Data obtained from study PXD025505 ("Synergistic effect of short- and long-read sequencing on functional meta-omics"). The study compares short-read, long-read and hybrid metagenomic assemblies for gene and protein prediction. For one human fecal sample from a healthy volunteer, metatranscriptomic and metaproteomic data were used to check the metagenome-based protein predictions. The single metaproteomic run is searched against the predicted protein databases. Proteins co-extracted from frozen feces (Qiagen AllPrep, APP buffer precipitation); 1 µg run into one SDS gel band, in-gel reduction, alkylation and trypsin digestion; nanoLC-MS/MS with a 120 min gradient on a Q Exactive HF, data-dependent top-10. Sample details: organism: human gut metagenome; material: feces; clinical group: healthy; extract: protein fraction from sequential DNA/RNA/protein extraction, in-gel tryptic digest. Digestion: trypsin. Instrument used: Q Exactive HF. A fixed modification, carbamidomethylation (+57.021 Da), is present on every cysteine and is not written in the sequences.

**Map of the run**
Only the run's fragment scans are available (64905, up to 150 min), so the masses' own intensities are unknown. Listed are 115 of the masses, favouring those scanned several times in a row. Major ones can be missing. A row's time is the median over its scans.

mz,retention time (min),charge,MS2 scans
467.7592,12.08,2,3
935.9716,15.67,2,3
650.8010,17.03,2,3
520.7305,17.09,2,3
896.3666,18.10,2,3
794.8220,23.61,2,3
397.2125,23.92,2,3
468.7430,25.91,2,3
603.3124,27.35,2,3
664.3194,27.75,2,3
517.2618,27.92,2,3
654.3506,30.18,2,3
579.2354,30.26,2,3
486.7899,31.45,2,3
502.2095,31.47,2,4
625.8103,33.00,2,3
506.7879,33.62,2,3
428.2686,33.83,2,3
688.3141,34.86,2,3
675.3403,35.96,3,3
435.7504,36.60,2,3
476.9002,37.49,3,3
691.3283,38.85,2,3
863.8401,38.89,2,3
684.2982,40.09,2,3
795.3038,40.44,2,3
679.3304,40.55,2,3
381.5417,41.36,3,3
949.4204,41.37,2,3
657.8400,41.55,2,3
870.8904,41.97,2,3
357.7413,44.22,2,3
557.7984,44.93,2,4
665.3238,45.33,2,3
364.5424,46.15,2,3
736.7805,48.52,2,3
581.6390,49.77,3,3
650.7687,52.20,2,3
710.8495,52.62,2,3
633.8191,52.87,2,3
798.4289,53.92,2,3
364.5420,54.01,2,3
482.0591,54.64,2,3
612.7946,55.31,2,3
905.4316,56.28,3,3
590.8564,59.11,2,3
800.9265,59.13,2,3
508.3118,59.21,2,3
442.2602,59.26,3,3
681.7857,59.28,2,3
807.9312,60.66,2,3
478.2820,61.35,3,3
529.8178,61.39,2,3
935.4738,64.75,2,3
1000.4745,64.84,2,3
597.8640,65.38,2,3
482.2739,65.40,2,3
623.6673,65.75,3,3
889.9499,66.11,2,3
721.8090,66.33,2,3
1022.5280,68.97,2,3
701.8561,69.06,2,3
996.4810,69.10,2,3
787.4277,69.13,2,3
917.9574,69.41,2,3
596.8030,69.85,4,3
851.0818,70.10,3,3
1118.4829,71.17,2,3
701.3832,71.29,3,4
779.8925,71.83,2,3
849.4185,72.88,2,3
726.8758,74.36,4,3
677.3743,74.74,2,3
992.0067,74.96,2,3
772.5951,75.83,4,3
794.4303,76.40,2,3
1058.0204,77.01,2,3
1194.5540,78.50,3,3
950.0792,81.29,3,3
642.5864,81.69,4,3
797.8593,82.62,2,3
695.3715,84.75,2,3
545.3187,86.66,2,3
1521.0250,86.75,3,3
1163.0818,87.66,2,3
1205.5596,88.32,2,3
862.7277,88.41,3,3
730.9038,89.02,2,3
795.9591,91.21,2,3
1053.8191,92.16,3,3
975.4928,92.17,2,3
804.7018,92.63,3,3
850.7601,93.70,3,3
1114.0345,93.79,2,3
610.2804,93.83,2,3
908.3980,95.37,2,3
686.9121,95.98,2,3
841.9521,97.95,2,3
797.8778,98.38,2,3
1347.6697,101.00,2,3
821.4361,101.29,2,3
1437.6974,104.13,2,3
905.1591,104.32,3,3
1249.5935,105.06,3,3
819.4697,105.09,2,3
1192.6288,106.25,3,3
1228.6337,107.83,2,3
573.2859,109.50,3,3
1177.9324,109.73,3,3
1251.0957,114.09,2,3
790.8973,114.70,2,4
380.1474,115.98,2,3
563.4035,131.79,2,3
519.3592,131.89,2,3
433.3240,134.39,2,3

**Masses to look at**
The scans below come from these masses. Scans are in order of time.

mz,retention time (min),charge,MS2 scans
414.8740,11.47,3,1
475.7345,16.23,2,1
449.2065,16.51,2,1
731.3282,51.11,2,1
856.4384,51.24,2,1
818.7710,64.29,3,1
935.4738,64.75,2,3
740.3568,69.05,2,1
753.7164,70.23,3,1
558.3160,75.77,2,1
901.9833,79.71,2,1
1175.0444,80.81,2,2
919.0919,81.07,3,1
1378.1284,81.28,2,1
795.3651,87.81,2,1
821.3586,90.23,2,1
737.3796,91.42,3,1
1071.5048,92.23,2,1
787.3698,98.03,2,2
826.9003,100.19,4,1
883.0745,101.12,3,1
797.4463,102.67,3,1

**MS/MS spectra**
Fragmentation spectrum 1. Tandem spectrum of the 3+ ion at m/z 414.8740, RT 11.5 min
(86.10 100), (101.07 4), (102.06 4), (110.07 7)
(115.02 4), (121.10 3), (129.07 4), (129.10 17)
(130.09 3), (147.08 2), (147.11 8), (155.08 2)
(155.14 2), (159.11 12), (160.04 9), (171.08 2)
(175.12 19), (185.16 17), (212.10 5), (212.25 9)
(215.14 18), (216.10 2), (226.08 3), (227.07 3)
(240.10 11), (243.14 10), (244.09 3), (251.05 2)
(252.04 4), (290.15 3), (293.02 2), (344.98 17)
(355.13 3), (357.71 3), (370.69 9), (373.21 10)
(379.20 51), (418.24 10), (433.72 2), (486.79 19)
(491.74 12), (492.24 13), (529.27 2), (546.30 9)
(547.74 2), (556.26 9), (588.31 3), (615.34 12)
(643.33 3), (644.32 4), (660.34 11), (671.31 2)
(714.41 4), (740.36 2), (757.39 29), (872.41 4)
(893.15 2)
Peak assignments:
175.12,y1
290.15,y2
418.24,y3
546.30,y4
660.34,y5
757.39,y6
379.20,y6++
243.14,b2
529.27,y4-NH3
740.36,y6-NH3
370.69,y6-NH3++
491.74,y8-H2O++
492.24,y8-NH3++
556.26,y9-H2O++
215.14,a2
212.10,internal PN
216.10,internal QD-CO
244.09,internal QD
86.10,imm L/I
101.07,imm Q
102.06,imm E
Suggested sequence: IEQDPNQKDR, 99%

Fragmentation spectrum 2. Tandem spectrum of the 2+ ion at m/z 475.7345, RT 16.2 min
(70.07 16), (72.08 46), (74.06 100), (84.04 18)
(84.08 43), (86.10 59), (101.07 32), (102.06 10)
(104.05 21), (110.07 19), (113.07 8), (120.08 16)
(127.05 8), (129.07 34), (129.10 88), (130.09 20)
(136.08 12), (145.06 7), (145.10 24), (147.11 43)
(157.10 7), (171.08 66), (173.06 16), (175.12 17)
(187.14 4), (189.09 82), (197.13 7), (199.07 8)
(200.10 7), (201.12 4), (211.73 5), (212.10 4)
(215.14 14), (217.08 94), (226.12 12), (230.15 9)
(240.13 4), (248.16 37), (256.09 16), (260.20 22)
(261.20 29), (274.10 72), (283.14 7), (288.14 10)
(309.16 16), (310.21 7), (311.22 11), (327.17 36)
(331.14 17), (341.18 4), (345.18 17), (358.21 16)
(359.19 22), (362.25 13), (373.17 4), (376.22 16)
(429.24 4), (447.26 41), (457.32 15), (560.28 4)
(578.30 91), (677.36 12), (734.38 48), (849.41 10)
Peak assignments:
147.11,y1
248.16,y2
376.22,y3
447.26,y4
578.30,y5
677.36,y6
734.38,y7
849.41,y8
217.08,b2
274.10,b3
373.17,b4
129.10,y1-H2O
130.09,y1-NH3
230.15,y2-H2O
358.21,y3-H2O
359.19,y3-NH3
560.28,y5-H2O
199.07,b2-H2O
256.09,b3-H2O
74.06,a1
189.09,a2
345.18,a4
145.06,internal DG-CO
157.10,internal GV
173.06,internal DG
200.10,internal AQ
288.14,internal GVM
72.08,imm V
84.04,imm Q-NH3
84.08,imm K-NH3
101.07,imm Q
104.05,imm M
Suggested sequence: TDGVMAQTK, 99%

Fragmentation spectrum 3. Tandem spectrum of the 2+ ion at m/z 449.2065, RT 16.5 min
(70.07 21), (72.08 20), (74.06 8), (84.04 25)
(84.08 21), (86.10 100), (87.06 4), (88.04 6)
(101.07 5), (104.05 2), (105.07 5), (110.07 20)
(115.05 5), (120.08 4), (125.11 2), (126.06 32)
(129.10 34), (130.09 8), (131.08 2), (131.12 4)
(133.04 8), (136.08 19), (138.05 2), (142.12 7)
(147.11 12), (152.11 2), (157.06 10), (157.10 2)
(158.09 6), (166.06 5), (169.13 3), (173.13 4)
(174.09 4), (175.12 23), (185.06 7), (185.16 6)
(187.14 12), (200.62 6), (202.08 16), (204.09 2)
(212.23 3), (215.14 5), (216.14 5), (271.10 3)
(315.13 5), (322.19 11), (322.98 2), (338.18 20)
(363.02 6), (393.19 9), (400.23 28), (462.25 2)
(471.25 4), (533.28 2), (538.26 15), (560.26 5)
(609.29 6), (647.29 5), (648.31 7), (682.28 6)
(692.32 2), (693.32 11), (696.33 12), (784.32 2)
Peak assignments:
175.12,y1
322.19,y2
538.26,y4
609.29,y5
696.33,y6
202.08,b2
158.09,y1-NH3
185.06,b2-NH3
271.10,b3-H2O
174.09,a2
84.04,imm E-H2O
87.06,imm N
120.08,imm F
Suggested sequence: SNSASEFR, 99%

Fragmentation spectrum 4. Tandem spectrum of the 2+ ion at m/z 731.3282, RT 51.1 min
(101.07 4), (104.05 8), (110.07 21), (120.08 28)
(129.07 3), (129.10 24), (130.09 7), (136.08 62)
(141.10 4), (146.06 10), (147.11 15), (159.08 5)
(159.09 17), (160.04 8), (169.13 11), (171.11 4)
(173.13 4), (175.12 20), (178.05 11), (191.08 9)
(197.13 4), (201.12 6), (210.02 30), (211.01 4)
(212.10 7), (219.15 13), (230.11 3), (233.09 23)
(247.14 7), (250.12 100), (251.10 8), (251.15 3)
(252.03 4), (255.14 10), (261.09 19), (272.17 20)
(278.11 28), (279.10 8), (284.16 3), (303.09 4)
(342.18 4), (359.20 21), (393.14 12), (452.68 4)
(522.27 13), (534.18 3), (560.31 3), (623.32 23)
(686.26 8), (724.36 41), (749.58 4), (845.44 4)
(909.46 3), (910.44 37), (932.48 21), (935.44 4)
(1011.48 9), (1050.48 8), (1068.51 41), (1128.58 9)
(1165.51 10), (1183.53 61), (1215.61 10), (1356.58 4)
Peak assignments:
175.12,y1
272.17,y2
359.20,y3
522.27,y4
623.32,y5
724.36,y6
910.44,y7
1011.48,y8
1068.51,y9
1183.53,y10
278.11,b2
393.14,b3
255.14,y2-NH3
342.18,y3-NH3
1165.51,y10-H2O
261.09,b2-NH3
534.18,b5-NH3
250.12,a2
159.08,internal GT
233.09,internal YS-H2O
251.10,internal YS
279.10,internal YD
136.08,imm Y
159.09,imm W
Suggested sequence: NYDGTWTTYSPR with an M+1 precursor, 99%

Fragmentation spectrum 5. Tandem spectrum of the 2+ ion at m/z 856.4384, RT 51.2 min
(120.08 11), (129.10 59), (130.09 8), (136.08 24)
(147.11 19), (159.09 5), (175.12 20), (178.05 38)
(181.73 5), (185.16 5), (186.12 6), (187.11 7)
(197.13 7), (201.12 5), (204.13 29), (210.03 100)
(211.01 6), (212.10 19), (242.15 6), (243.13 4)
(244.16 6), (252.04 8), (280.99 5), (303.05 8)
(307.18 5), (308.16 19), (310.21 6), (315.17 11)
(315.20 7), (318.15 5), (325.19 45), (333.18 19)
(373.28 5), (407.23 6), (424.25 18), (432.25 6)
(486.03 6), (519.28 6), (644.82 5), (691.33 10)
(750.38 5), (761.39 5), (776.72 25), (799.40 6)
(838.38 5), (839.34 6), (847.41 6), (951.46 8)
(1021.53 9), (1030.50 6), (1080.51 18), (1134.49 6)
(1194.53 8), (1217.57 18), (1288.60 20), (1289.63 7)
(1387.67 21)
Peak assignments:
147.11,y1
204.13,y2
333.18,y3
432.25,y4
519.28,y5
691.33,y7
951.46,y9
1080.51,y10
1217.57,y11
1288.60,y12
644.82,y12++
1387.67,y13
799.40,y15++
212.10,b2
325.19,b3
424.25,b4
761.39,b7
1021.53,b9
129.10,y1-H2O
130.09,y1-NH3
186.12,y2-H2O
187.11,y2-NH3
315.17,y3-H2O
307.18,b3-H2O
308.16,b3-NH3
407.23,b4-NH3
310.21,internal PIV
120.08,imm F
Suggested sequence: NPIVAHEFLGDSVEGK, 99%

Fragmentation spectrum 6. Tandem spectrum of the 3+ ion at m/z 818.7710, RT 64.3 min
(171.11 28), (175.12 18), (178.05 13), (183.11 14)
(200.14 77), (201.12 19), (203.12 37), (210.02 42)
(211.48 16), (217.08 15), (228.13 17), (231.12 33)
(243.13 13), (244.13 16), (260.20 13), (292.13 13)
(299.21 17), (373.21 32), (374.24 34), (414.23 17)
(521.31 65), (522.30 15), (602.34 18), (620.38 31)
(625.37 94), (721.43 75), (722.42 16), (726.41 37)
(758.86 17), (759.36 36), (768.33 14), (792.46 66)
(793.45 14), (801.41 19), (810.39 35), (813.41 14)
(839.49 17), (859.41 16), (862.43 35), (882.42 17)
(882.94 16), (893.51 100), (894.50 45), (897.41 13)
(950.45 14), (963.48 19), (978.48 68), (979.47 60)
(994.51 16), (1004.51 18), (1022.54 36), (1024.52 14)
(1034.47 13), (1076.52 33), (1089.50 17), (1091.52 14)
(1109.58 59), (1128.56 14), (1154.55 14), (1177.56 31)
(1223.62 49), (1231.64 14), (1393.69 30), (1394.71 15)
Peak assignments:
260.20,y2
374.24,y3
521.31,y4
620.38,y5
721.43,y6
792.46,y7
893.51,y8
1022.54,y9
1109.58,y10
1223.62,y11
200.14,b2
299.21,b3
414.23,b4
183.11,b2-NH3
801.41,b7-H2O
373.21,internal TATV
Suggested sequence: AKVDNYKELGLNSETATVFNLK, 99%

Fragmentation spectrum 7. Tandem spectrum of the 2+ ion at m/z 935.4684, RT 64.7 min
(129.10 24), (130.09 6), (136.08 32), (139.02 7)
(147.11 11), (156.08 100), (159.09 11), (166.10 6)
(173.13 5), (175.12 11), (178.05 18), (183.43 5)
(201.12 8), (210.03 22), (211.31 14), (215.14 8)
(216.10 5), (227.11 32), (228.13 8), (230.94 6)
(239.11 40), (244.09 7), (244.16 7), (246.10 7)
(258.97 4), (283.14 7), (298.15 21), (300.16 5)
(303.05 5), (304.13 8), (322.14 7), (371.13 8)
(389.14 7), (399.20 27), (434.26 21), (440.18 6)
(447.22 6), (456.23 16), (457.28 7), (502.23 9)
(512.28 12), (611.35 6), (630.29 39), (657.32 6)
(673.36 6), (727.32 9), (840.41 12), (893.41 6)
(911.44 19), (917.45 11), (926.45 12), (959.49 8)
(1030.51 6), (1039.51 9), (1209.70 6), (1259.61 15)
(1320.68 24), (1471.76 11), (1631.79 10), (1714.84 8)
Peak assignments: none made
Suggested sequence: unidentified

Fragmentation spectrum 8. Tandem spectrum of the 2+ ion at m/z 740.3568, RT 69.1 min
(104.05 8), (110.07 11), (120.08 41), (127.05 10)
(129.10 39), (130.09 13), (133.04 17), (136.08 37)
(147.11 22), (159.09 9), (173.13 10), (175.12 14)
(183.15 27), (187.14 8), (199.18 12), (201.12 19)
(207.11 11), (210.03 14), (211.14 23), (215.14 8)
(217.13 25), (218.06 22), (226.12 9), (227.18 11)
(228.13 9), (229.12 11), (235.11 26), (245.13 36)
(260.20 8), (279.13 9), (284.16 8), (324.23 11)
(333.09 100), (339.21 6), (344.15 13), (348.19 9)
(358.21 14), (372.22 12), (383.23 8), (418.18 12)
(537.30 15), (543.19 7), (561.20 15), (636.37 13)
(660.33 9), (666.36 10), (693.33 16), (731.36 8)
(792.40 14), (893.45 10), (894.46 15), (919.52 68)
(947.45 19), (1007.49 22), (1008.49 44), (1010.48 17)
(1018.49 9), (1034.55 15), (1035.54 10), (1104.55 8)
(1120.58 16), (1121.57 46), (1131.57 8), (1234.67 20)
Peak assignments:
147.11,y1
260.20,y2
537.30,y4
636.37,y5
919.52,y8
1034.55,y9
218.06,b2
333.09,b3
561.20,b5
129.10,y1-H2O
130.09,y1-NH3
543.19,b5-H2O
133.04,a1
284.16,internal PSV
344.15,internal DLD
383.23,internal PSVV
660.33,internal PSVVNY
136.08,imm Y
Suggested sequence: CGDLDPSVVNYLK, 60% or CGDIDPSVVNYLK, 30%

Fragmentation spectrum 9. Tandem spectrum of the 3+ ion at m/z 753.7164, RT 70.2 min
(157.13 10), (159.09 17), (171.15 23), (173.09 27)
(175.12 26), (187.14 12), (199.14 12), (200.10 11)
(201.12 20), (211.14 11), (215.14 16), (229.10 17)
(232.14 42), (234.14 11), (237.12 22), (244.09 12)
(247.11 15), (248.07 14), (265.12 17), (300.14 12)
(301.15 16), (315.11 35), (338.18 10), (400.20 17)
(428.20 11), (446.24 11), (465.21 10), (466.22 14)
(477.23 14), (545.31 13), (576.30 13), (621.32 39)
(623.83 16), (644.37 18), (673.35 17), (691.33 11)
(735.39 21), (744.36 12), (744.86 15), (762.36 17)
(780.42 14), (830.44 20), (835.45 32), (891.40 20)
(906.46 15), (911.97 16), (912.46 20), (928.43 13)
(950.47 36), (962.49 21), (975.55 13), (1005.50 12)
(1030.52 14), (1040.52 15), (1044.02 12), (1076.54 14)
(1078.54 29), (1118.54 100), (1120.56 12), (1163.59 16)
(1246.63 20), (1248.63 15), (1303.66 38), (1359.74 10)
Peak assignments:
175.12,y1
232.14,y2
446.24,y4
545.31,y5
644.37,y6
906.46,y8
1118.54,y10
1246.63,y11
623.83,y11++
1359.74,y12
830.44,y16++
911.97,y17++
962.49,y18++
1044.02,y19++
173.09,b2
1005.50,b19-H2O++
200.10,internal GAA
301.15,internal TGAA
Suggested sequence: TAYTYTGAAIKPDFDVVVDGR, 99%

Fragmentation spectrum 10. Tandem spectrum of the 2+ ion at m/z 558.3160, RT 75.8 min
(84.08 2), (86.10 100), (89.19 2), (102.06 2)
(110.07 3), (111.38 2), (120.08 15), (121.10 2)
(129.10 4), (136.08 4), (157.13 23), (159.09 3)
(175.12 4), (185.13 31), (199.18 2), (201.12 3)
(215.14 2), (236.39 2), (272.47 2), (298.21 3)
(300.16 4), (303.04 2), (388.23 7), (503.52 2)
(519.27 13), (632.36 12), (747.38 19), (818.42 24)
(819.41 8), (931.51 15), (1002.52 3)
Peak assignments:
175.12,y1
388.23,y4
519.27,y5
632.36,y6
747.38,y7
818.42,y8
931.51,y9
1002.52,y10
185.13,b2
298.21,b3
157.13,a2
300.16,internal IAD
86.10,imm L/I
Suggested sequence: IAIADIMAAAR, 99%

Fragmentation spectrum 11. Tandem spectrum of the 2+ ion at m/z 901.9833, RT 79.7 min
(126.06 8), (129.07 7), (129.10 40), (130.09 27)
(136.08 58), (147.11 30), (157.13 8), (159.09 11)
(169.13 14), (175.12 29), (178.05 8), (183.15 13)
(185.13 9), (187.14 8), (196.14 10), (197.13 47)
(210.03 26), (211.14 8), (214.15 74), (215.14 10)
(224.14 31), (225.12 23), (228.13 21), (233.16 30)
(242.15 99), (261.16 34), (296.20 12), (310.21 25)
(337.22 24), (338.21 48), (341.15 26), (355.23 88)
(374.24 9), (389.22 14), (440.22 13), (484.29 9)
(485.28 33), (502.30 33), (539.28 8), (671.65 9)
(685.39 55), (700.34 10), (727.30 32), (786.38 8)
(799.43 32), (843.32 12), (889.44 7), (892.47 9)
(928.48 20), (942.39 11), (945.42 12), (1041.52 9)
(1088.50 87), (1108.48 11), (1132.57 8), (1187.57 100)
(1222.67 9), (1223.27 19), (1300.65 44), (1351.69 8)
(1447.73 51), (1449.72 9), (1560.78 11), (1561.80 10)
Peak assignments:
147.11,y1
685.39,y6
799.43,y7
928.48,y8
1088.50,y9
1187.57,y10
1300.65,y11
1447.73,y12
242.15,b2
355.23,b3
502.30,b4
129.10,y1-H2O
130.09,y1-NH3
224.14,b2-H2O
225.12,b2-NH3
337.22,b3-H2O
338.21,b3-NH3
484.29,b4-H2O
485.28,b4-NH3
214.15,a2
892.47,p-H2O++
233.16,internal IF-CO
261.16,internal IF
341.15,internal ENP
374.24,internal LIF
Suggested sequence: QLIFIVCENPQDVVK with an M+1 precursor, 99%

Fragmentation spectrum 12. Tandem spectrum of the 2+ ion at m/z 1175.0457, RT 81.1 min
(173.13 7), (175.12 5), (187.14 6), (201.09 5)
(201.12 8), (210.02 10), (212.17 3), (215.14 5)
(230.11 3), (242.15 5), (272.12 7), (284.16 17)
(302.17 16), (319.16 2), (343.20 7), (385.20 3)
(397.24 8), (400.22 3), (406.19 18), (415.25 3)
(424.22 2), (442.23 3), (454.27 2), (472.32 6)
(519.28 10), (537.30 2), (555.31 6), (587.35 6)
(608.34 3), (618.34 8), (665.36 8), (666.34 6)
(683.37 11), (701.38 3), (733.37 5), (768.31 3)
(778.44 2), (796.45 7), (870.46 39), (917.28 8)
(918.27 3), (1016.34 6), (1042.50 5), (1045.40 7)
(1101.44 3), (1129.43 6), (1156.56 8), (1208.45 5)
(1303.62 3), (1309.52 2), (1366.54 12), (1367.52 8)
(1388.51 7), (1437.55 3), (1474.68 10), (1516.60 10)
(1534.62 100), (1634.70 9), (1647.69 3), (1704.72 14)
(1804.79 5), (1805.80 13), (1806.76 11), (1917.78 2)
Peak assignments:
175.12,y1
472.32,y4
587.35,y5
870.46,y8
1042.50,y10
1156.56,y11
1303.62,y12
1474.68,y14
1634.70,y15
201.09,b2
272.12,b3
385.20,b4
1647.69,b16
Suggested sequence: AEALCGLCGNFNGDPADDLALR, 85% or other, 15%

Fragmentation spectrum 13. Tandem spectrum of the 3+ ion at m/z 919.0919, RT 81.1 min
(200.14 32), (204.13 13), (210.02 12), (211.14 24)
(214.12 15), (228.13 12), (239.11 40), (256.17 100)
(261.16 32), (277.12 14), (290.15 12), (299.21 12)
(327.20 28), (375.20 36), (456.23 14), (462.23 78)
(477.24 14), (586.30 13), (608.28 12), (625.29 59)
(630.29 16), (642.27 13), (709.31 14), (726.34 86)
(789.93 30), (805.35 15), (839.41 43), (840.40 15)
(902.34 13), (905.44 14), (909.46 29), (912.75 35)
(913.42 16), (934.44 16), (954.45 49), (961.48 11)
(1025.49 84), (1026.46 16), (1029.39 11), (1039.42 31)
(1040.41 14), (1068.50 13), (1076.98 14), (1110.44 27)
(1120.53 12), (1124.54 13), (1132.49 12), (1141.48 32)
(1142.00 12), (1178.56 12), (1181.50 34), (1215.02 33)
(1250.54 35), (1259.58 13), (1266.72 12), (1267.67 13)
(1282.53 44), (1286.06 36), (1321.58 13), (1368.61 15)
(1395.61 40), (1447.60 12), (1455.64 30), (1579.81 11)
Peak assignments:
261.16,y2
375.20,y3
462.23,y4
625.29,y5
726.34,y6
839.41,y7
954.45,y8
1025.49,y9
1124.54,y10
1368.61,y12
1455.64,y13
1076.98,y19++
1141.48,y20++
1215.02,y21++
1250.54,y22++
1286.06,y23++
1321.58,y24++
256.17,b3
327.20,b4
608.28,y5-NH3
709.31,y6-NH3
1132.49,y20-H2O++
299.21,a4
913.42,p-NH3+++
214.12,internal AAA
277.12,internal FE
290.15,internal AAF
Suggested sequence: LAAAFECATDHLSDEVADITYSNNK, 99%

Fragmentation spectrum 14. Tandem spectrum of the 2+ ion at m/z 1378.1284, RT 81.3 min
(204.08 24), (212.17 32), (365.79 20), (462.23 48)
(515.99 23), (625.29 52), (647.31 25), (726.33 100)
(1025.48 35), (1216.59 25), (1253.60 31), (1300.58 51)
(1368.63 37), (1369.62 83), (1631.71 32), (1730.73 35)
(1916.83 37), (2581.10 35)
The same neutral mass as scan 13, at another charge and at about the same time. The peaks in common include scan 13's y4, y5, y6, y9 and y12.
Peak assignments:
462.23,y4
625.29,y5
726.33,y6
1025.48,y9
1253.60,y11
1368.63,y12
1300.58,b12
1631.71,b15
1916.83,b18
1369.62,p-NH3++
Suggested sequence: LAAAFECATDHLSDEVADITYSNNK, 90%

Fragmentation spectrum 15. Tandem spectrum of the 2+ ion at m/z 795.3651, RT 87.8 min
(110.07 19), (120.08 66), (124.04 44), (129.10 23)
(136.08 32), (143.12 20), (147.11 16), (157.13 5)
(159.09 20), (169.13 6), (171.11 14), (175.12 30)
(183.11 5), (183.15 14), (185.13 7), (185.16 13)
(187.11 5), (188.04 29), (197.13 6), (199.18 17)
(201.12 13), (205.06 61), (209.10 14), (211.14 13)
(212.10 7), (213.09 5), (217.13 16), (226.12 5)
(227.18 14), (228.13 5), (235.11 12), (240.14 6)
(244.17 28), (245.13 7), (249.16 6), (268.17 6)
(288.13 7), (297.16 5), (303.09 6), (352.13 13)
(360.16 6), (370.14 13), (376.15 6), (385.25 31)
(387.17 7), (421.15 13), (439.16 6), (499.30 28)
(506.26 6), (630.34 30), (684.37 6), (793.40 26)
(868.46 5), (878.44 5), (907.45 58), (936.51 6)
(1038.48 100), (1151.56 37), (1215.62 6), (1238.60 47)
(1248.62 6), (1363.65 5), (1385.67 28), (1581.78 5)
Peak assignments:
175.12,y1
385.25,y3
499.30,y4
630.34,y5
793.40,y6
907.45,y7
1038.48,y8
1151.56,y9
1238.60,y10
1385.67,y11
205.06,b2
352.13,b3
439.16,b4
288.13,b3-CH4SO
421.15,b4-H2O
183.11,internal SI-H2O
183.15,internal PL-CO
201.12,internal SI
211.14,internal PL
212.10,internal NP
217.13,internal IM-CO
235.11,internal FS
245.13,internal IM
120.08,imm F
136.08,imm Y
Suggested sequence: GM[Oxidation]FSIMNYMNPLR, 99%

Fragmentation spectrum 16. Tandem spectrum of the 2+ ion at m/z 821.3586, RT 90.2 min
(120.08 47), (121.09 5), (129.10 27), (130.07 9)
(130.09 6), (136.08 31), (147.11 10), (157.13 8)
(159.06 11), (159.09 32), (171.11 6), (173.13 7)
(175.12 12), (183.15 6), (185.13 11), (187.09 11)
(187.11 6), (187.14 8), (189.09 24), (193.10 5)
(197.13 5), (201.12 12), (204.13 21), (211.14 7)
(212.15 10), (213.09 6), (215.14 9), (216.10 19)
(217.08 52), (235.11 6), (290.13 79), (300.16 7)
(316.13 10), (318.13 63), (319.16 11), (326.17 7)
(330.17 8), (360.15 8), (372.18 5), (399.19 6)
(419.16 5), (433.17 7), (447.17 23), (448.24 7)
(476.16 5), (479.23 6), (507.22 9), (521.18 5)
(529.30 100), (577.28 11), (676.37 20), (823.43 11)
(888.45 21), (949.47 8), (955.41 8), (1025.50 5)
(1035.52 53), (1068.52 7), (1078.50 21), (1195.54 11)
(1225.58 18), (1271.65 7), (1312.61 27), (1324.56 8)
Peak assignments:
147.11,y1
204.13,y2
319.16,y3
529.30,y5
676.37,y6
823.43,y7
1035.52,y9
1195.54,y10
318.13,b2
447.17,b3
129.10,y1-H2O
130.09,y1-NH3
187.11,y2-NH3
290.13,a2
183.15,internal PL-CO
211.14,internal PL
213.09,internal PD
316.13,internal WE
326.17,internal PLD
360.15,internal PDF
507.22,internal PDFF
120.08,imm F
159.09,imm W
Suggested sequence: MWECPDFFPLDGK, 99%
Looks chimeric with: SELSFEQMLEDSVK (2+), giving b2 217.08, b3 330.17, y4 448.24, y5 577.28, y8 949.47, y9 1078.50, y10 1225.58, y11 1312.61

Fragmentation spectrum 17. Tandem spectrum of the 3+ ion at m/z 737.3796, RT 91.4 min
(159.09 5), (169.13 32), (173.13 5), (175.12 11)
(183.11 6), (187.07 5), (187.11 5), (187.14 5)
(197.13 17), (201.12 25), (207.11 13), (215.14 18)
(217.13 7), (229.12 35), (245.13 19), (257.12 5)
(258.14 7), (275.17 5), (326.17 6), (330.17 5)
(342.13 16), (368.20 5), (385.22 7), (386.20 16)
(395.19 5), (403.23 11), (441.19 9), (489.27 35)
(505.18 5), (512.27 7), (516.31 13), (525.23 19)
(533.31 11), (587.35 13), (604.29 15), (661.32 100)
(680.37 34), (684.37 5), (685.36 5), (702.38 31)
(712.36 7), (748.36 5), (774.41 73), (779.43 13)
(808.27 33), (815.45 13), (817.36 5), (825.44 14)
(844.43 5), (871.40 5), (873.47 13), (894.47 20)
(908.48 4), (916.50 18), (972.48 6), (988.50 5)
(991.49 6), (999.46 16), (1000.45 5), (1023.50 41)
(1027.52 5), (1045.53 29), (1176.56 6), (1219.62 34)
Peak assignments:
275.17,y2
403.23,y3
516.31,y4
587.35,y5
702.38,y6
815.45,y7
916.50,y8
258.14,y2-NH3
385.22,y3-H2O
386.20,y3-NH3
1023.50,b18-NH3++
330.17,internal TLD
159.09,imm W
Suggested sequence: YPANWKGLSFETLDAIQQK with an M+1 precursor, 65% or YPAN[Deamidated]WKGLSFETLDAIQQK, 25%

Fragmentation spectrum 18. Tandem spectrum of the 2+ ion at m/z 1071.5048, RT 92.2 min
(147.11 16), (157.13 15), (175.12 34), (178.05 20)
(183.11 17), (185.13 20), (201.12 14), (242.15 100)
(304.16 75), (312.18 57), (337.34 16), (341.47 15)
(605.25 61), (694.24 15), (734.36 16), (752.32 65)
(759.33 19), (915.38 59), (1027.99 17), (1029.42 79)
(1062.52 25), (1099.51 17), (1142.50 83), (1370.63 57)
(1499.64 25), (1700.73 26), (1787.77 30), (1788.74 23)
Peak assignments:
175.12,y1
304.16,y2
605.25,y5
752.32,y6
915.38,y7
1029.42,y8
1142.50,y9
1370.63,y11
1499.64,y12
1700.73,y14
1787.77,y15
185.13,b2
242.15,b3
157.13,a2
183.11,internal LS-H2O
201.12,internal LS
Suggested sequence: ALGLSSNEDILNYFGEDER, 99%

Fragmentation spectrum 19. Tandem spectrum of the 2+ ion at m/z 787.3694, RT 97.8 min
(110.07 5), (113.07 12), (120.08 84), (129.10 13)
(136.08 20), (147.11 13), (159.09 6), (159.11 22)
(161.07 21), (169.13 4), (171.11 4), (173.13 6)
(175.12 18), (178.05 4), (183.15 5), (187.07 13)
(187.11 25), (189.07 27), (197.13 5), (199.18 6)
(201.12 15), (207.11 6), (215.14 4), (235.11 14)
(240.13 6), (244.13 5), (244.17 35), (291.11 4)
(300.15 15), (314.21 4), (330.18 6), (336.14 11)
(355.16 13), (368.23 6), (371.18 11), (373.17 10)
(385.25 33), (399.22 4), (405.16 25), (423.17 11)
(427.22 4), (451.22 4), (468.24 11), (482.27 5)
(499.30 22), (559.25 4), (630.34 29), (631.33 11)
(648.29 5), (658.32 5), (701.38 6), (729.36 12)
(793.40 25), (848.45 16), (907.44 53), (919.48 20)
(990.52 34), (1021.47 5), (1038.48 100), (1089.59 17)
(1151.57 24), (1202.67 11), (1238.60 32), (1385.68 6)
Relative to scan 15, the neutral mass is about 15.99 Da lighter. Recurring here: scan 15's y4, y5, y6, y7, y8, y9, y10 and y11. Shifted by that mass: that scan's b2 to 189.07, b3 to 336.14, b4 to 423.17.
Peak assignments:
175.12,y1
385.25,y3
499.30,y4
630.34,y5
793.40,y6
907.44,y7
1038.48,y8
1151.57,y9
1238.60,y10
1385.68,y11
189.07,b2
336.14,b3
423.17,b4
368.23,y3-NH3
482.27,y4-NH3
405.16,b4-H2O
161.07,a2
173.13,internal SI-CO
201.12,internal SI
207.11,internal FS-CO
235.11,internal FS
120.08,imm F
136.08,imm Y
Suggested sequence: GMFSIMNYMNPLR, 99%
Looks chimeric with: SVGELVAAFADATVPK (2+), giving y1 147.11, b2 187.11, b3 244.13, y2 244.17, b4 373.17, y7 701.38, y8 848.45, y9 919.48, y10 990.52, y11 1089.59, y12 1202.67

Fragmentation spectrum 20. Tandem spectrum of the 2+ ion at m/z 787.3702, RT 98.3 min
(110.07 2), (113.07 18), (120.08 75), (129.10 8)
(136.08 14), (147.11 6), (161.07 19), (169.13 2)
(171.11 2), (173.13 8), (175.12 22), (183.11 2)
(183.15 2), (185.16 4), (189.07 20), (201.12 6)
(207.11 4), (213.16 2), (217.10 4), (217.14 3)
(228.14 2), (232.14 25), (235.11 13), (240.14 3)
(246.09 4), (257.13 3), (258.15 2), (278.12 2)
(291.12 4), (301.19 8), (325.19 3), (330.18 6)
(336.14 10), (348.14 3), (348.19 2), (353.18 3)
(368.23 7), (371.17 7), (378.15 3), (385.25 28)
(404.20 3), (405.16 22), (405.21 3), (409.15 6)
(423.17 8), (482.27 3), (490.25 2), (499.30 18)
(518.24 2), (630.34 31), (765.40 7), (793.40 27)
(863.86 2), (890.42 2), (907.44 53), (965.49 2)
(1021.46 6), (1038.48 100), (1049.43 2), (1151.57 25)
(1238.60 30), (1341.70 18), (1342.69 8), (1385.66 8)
Same precursor as scan 19. Recurring here: scan 19's y4, y5, y6, y7, y8, y9, y10 and y11.
Peak assignments:
175.12,y1
385.25,y3
499.30,y4
630.34,y5
793.40,y6
907.44,y7
1038.48,y8
1151.57,y9
1238.60,y10
1385.66,y11
189.07,b2
336.14,b3
423.17,b4
368.23,y3-NH3
482.27,y4-NH3
890.42,y7-NH3
1021.46,y8-NH3
405.16,b4-H2O
518.24,b5-H2O
161.07,a2
173.13,internal SI-CO
183.11,internal SI-H2O
201.12,internal SI
207.11,internal FS-CO
217.10,internal FS-H2O
235.11,internal FS
246.09,internal MN
278.12,internal NY
325.19,internal NPL
409.15,internal MNY
120.08,imm F
136.08,imm Y
Suggested sequence: GMFSIMNYMNPLR, 99%

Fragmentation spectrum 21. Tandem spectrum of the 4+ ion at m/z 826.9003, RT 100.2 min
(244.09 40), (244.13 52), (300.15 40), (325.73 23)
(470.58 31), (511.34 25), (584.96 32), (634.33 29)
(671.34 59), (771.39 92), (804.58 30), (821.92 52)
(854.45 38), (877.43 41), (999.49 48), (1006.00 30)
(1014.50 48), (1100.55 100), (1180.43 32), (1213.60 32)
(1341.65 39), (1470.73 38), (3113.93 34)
Peak assignments:
634.33,y5
771.39,y6
999.49,y8
1100.55,y9
671.34,y12++
1470.73,y13
821.92,y15++
877.43,y16-NH3++
1213.60,y23-H2O++
244.09,internal DQ
244.13,internal GVS
Suggested sequence: GLDQASTNAEDGVSSVQTAEGALTEVHSMLQR with an M+3 precursor, 55% or other, 45%

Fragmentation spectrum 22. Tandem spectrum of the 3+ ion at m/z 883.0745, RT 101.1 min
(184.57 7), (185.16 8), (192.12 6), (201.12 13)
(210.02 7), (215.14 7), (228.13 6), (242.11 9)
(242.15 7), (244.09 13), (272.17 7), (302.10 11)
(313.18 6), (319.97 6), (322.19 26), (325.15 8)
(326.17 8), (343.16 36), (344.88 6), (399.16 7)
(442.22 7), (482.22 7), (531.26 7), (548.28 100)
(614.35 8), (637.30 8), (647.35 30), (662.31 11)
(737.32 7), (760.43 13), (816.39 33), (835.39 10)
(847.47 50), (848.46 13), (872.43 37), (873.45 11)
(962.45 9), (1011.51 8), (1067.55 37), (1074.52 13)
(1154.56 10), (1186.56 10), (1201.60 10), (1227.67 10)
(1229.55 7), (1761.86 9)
Peak assignments:
322.19,y2
548.28,y4
647.35,y5
760.43,y6
847.47,y7
1067.55,y9
244.09,b2
343.16,b3
442.22,b4
662.31,b6
531.26,y4-NH3
325.15,b3-H2O
482.22,b5-NH3
201.12,internal SL
326.17,internal VPE
Suggested sequence: QDVVGYIDDCVNNSGYSLVPEFR with an M+1 precursor, 50% or QDVVGYIDDCVN[Deamidated]NSGYSLVPEFR, 30% or QDVVGYIDDCVNN[Deamidated]SGYSLVPEFR, 10%

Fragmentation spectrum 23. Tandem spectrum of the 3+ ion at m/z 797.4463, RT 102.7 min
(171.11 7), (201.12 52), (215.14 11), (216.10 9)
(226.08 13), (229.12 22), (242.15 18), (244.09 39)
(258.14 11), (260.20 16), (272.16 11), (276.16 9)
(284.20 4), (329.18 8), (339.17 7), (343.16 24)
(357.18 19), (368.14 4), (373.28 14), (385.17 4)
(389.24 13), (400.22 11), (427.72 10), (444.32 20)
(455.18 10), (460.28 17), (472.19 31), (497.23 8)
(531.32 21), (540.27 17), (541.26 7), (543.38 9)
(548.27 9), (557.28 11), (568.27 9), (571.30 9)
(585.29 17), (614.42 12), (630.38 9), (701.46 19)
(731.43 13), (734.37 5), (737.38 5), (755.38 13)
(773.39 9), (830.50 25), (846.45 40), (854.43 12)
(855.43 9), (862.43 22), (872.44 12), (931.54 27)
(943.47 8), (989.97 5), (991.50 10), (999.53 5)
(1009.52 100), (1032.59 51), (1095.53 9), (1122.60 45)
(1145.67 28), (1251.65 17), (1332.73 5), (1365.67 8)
Peak assignments:
260.20,y2
373.28,y3
444.32,y4
543.38,y5
614.42,y6
701.46,y7
830.50,y8
931.54,y9
1032.59,y10
1145.67,y11
272.16,b3
400.22,b4
585.29,b6
872.44,b9
943.47,b10
497.23,b5-NH3
568.27,b6-NH3
854.43,b9-H2O
855.43,b9-NH3
242.15,internal AVA
258.14,internal SVA
284.20,internal VAI
329.18,internal SAVA
Suggested sequence: SALQNATSVASTLLTTESAVAIIK with an M+1 precursor, 98%

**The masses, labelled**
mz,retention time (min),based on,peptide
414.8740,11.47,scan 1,IEQDPNQKDR
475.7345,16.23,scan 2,TDGVMAQTK
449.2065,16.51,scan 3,SNSASEFR
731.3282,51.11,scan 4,NYDGTWTTYSPR with an M+1 precursor
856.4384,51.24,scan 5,NPIVAHEFLGDSVEGK
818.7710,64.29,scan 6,AKVDNYKELGLNSETATVFNLK
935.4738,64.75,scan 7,unlabelled
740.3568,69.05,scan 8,CGDLDPSVVNYLK (I or L uncertain)
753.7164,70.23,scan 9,TAYTYTGAAIKPDFDVVVDGR
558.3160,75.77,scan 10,IAIADIMAAAR
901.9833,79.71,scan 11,QLIFIVCENPQDVVK with an M+1 precursor
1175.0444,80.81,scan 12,AEALCGLCGNFNGDPADDLALR
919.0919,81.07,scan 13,LAAAFECATDHLSDEVADITYSNNK
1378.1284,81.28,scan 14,LAAAFECATDHLSDEVADITYSNNK
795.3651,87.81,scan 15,GM[Oxidation]FSIMNYMNPLR
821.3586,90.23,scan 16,MWECPDFFPLDGK
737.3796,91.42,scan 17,YPANWKGLSFETLDAIQQK with an M+1 precursor (uncertain)
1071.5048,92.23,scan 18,ALGLSSNEDILNYFGEDER
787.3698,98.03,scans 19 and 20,GMFSIMNYMNPLR
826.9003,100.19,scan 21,GLDQASTNAEDGVSSVQTAEGALTEVHSMLQR with an M+3 precursor (uncertain)
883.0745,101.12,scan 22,QDVVGYIDDCVNNSGYSLVPEFR with an M+1 precursor (uncertain)
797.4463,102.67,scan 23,SALQNATSVASTLLTTESAVAIIK with an M+1 precursor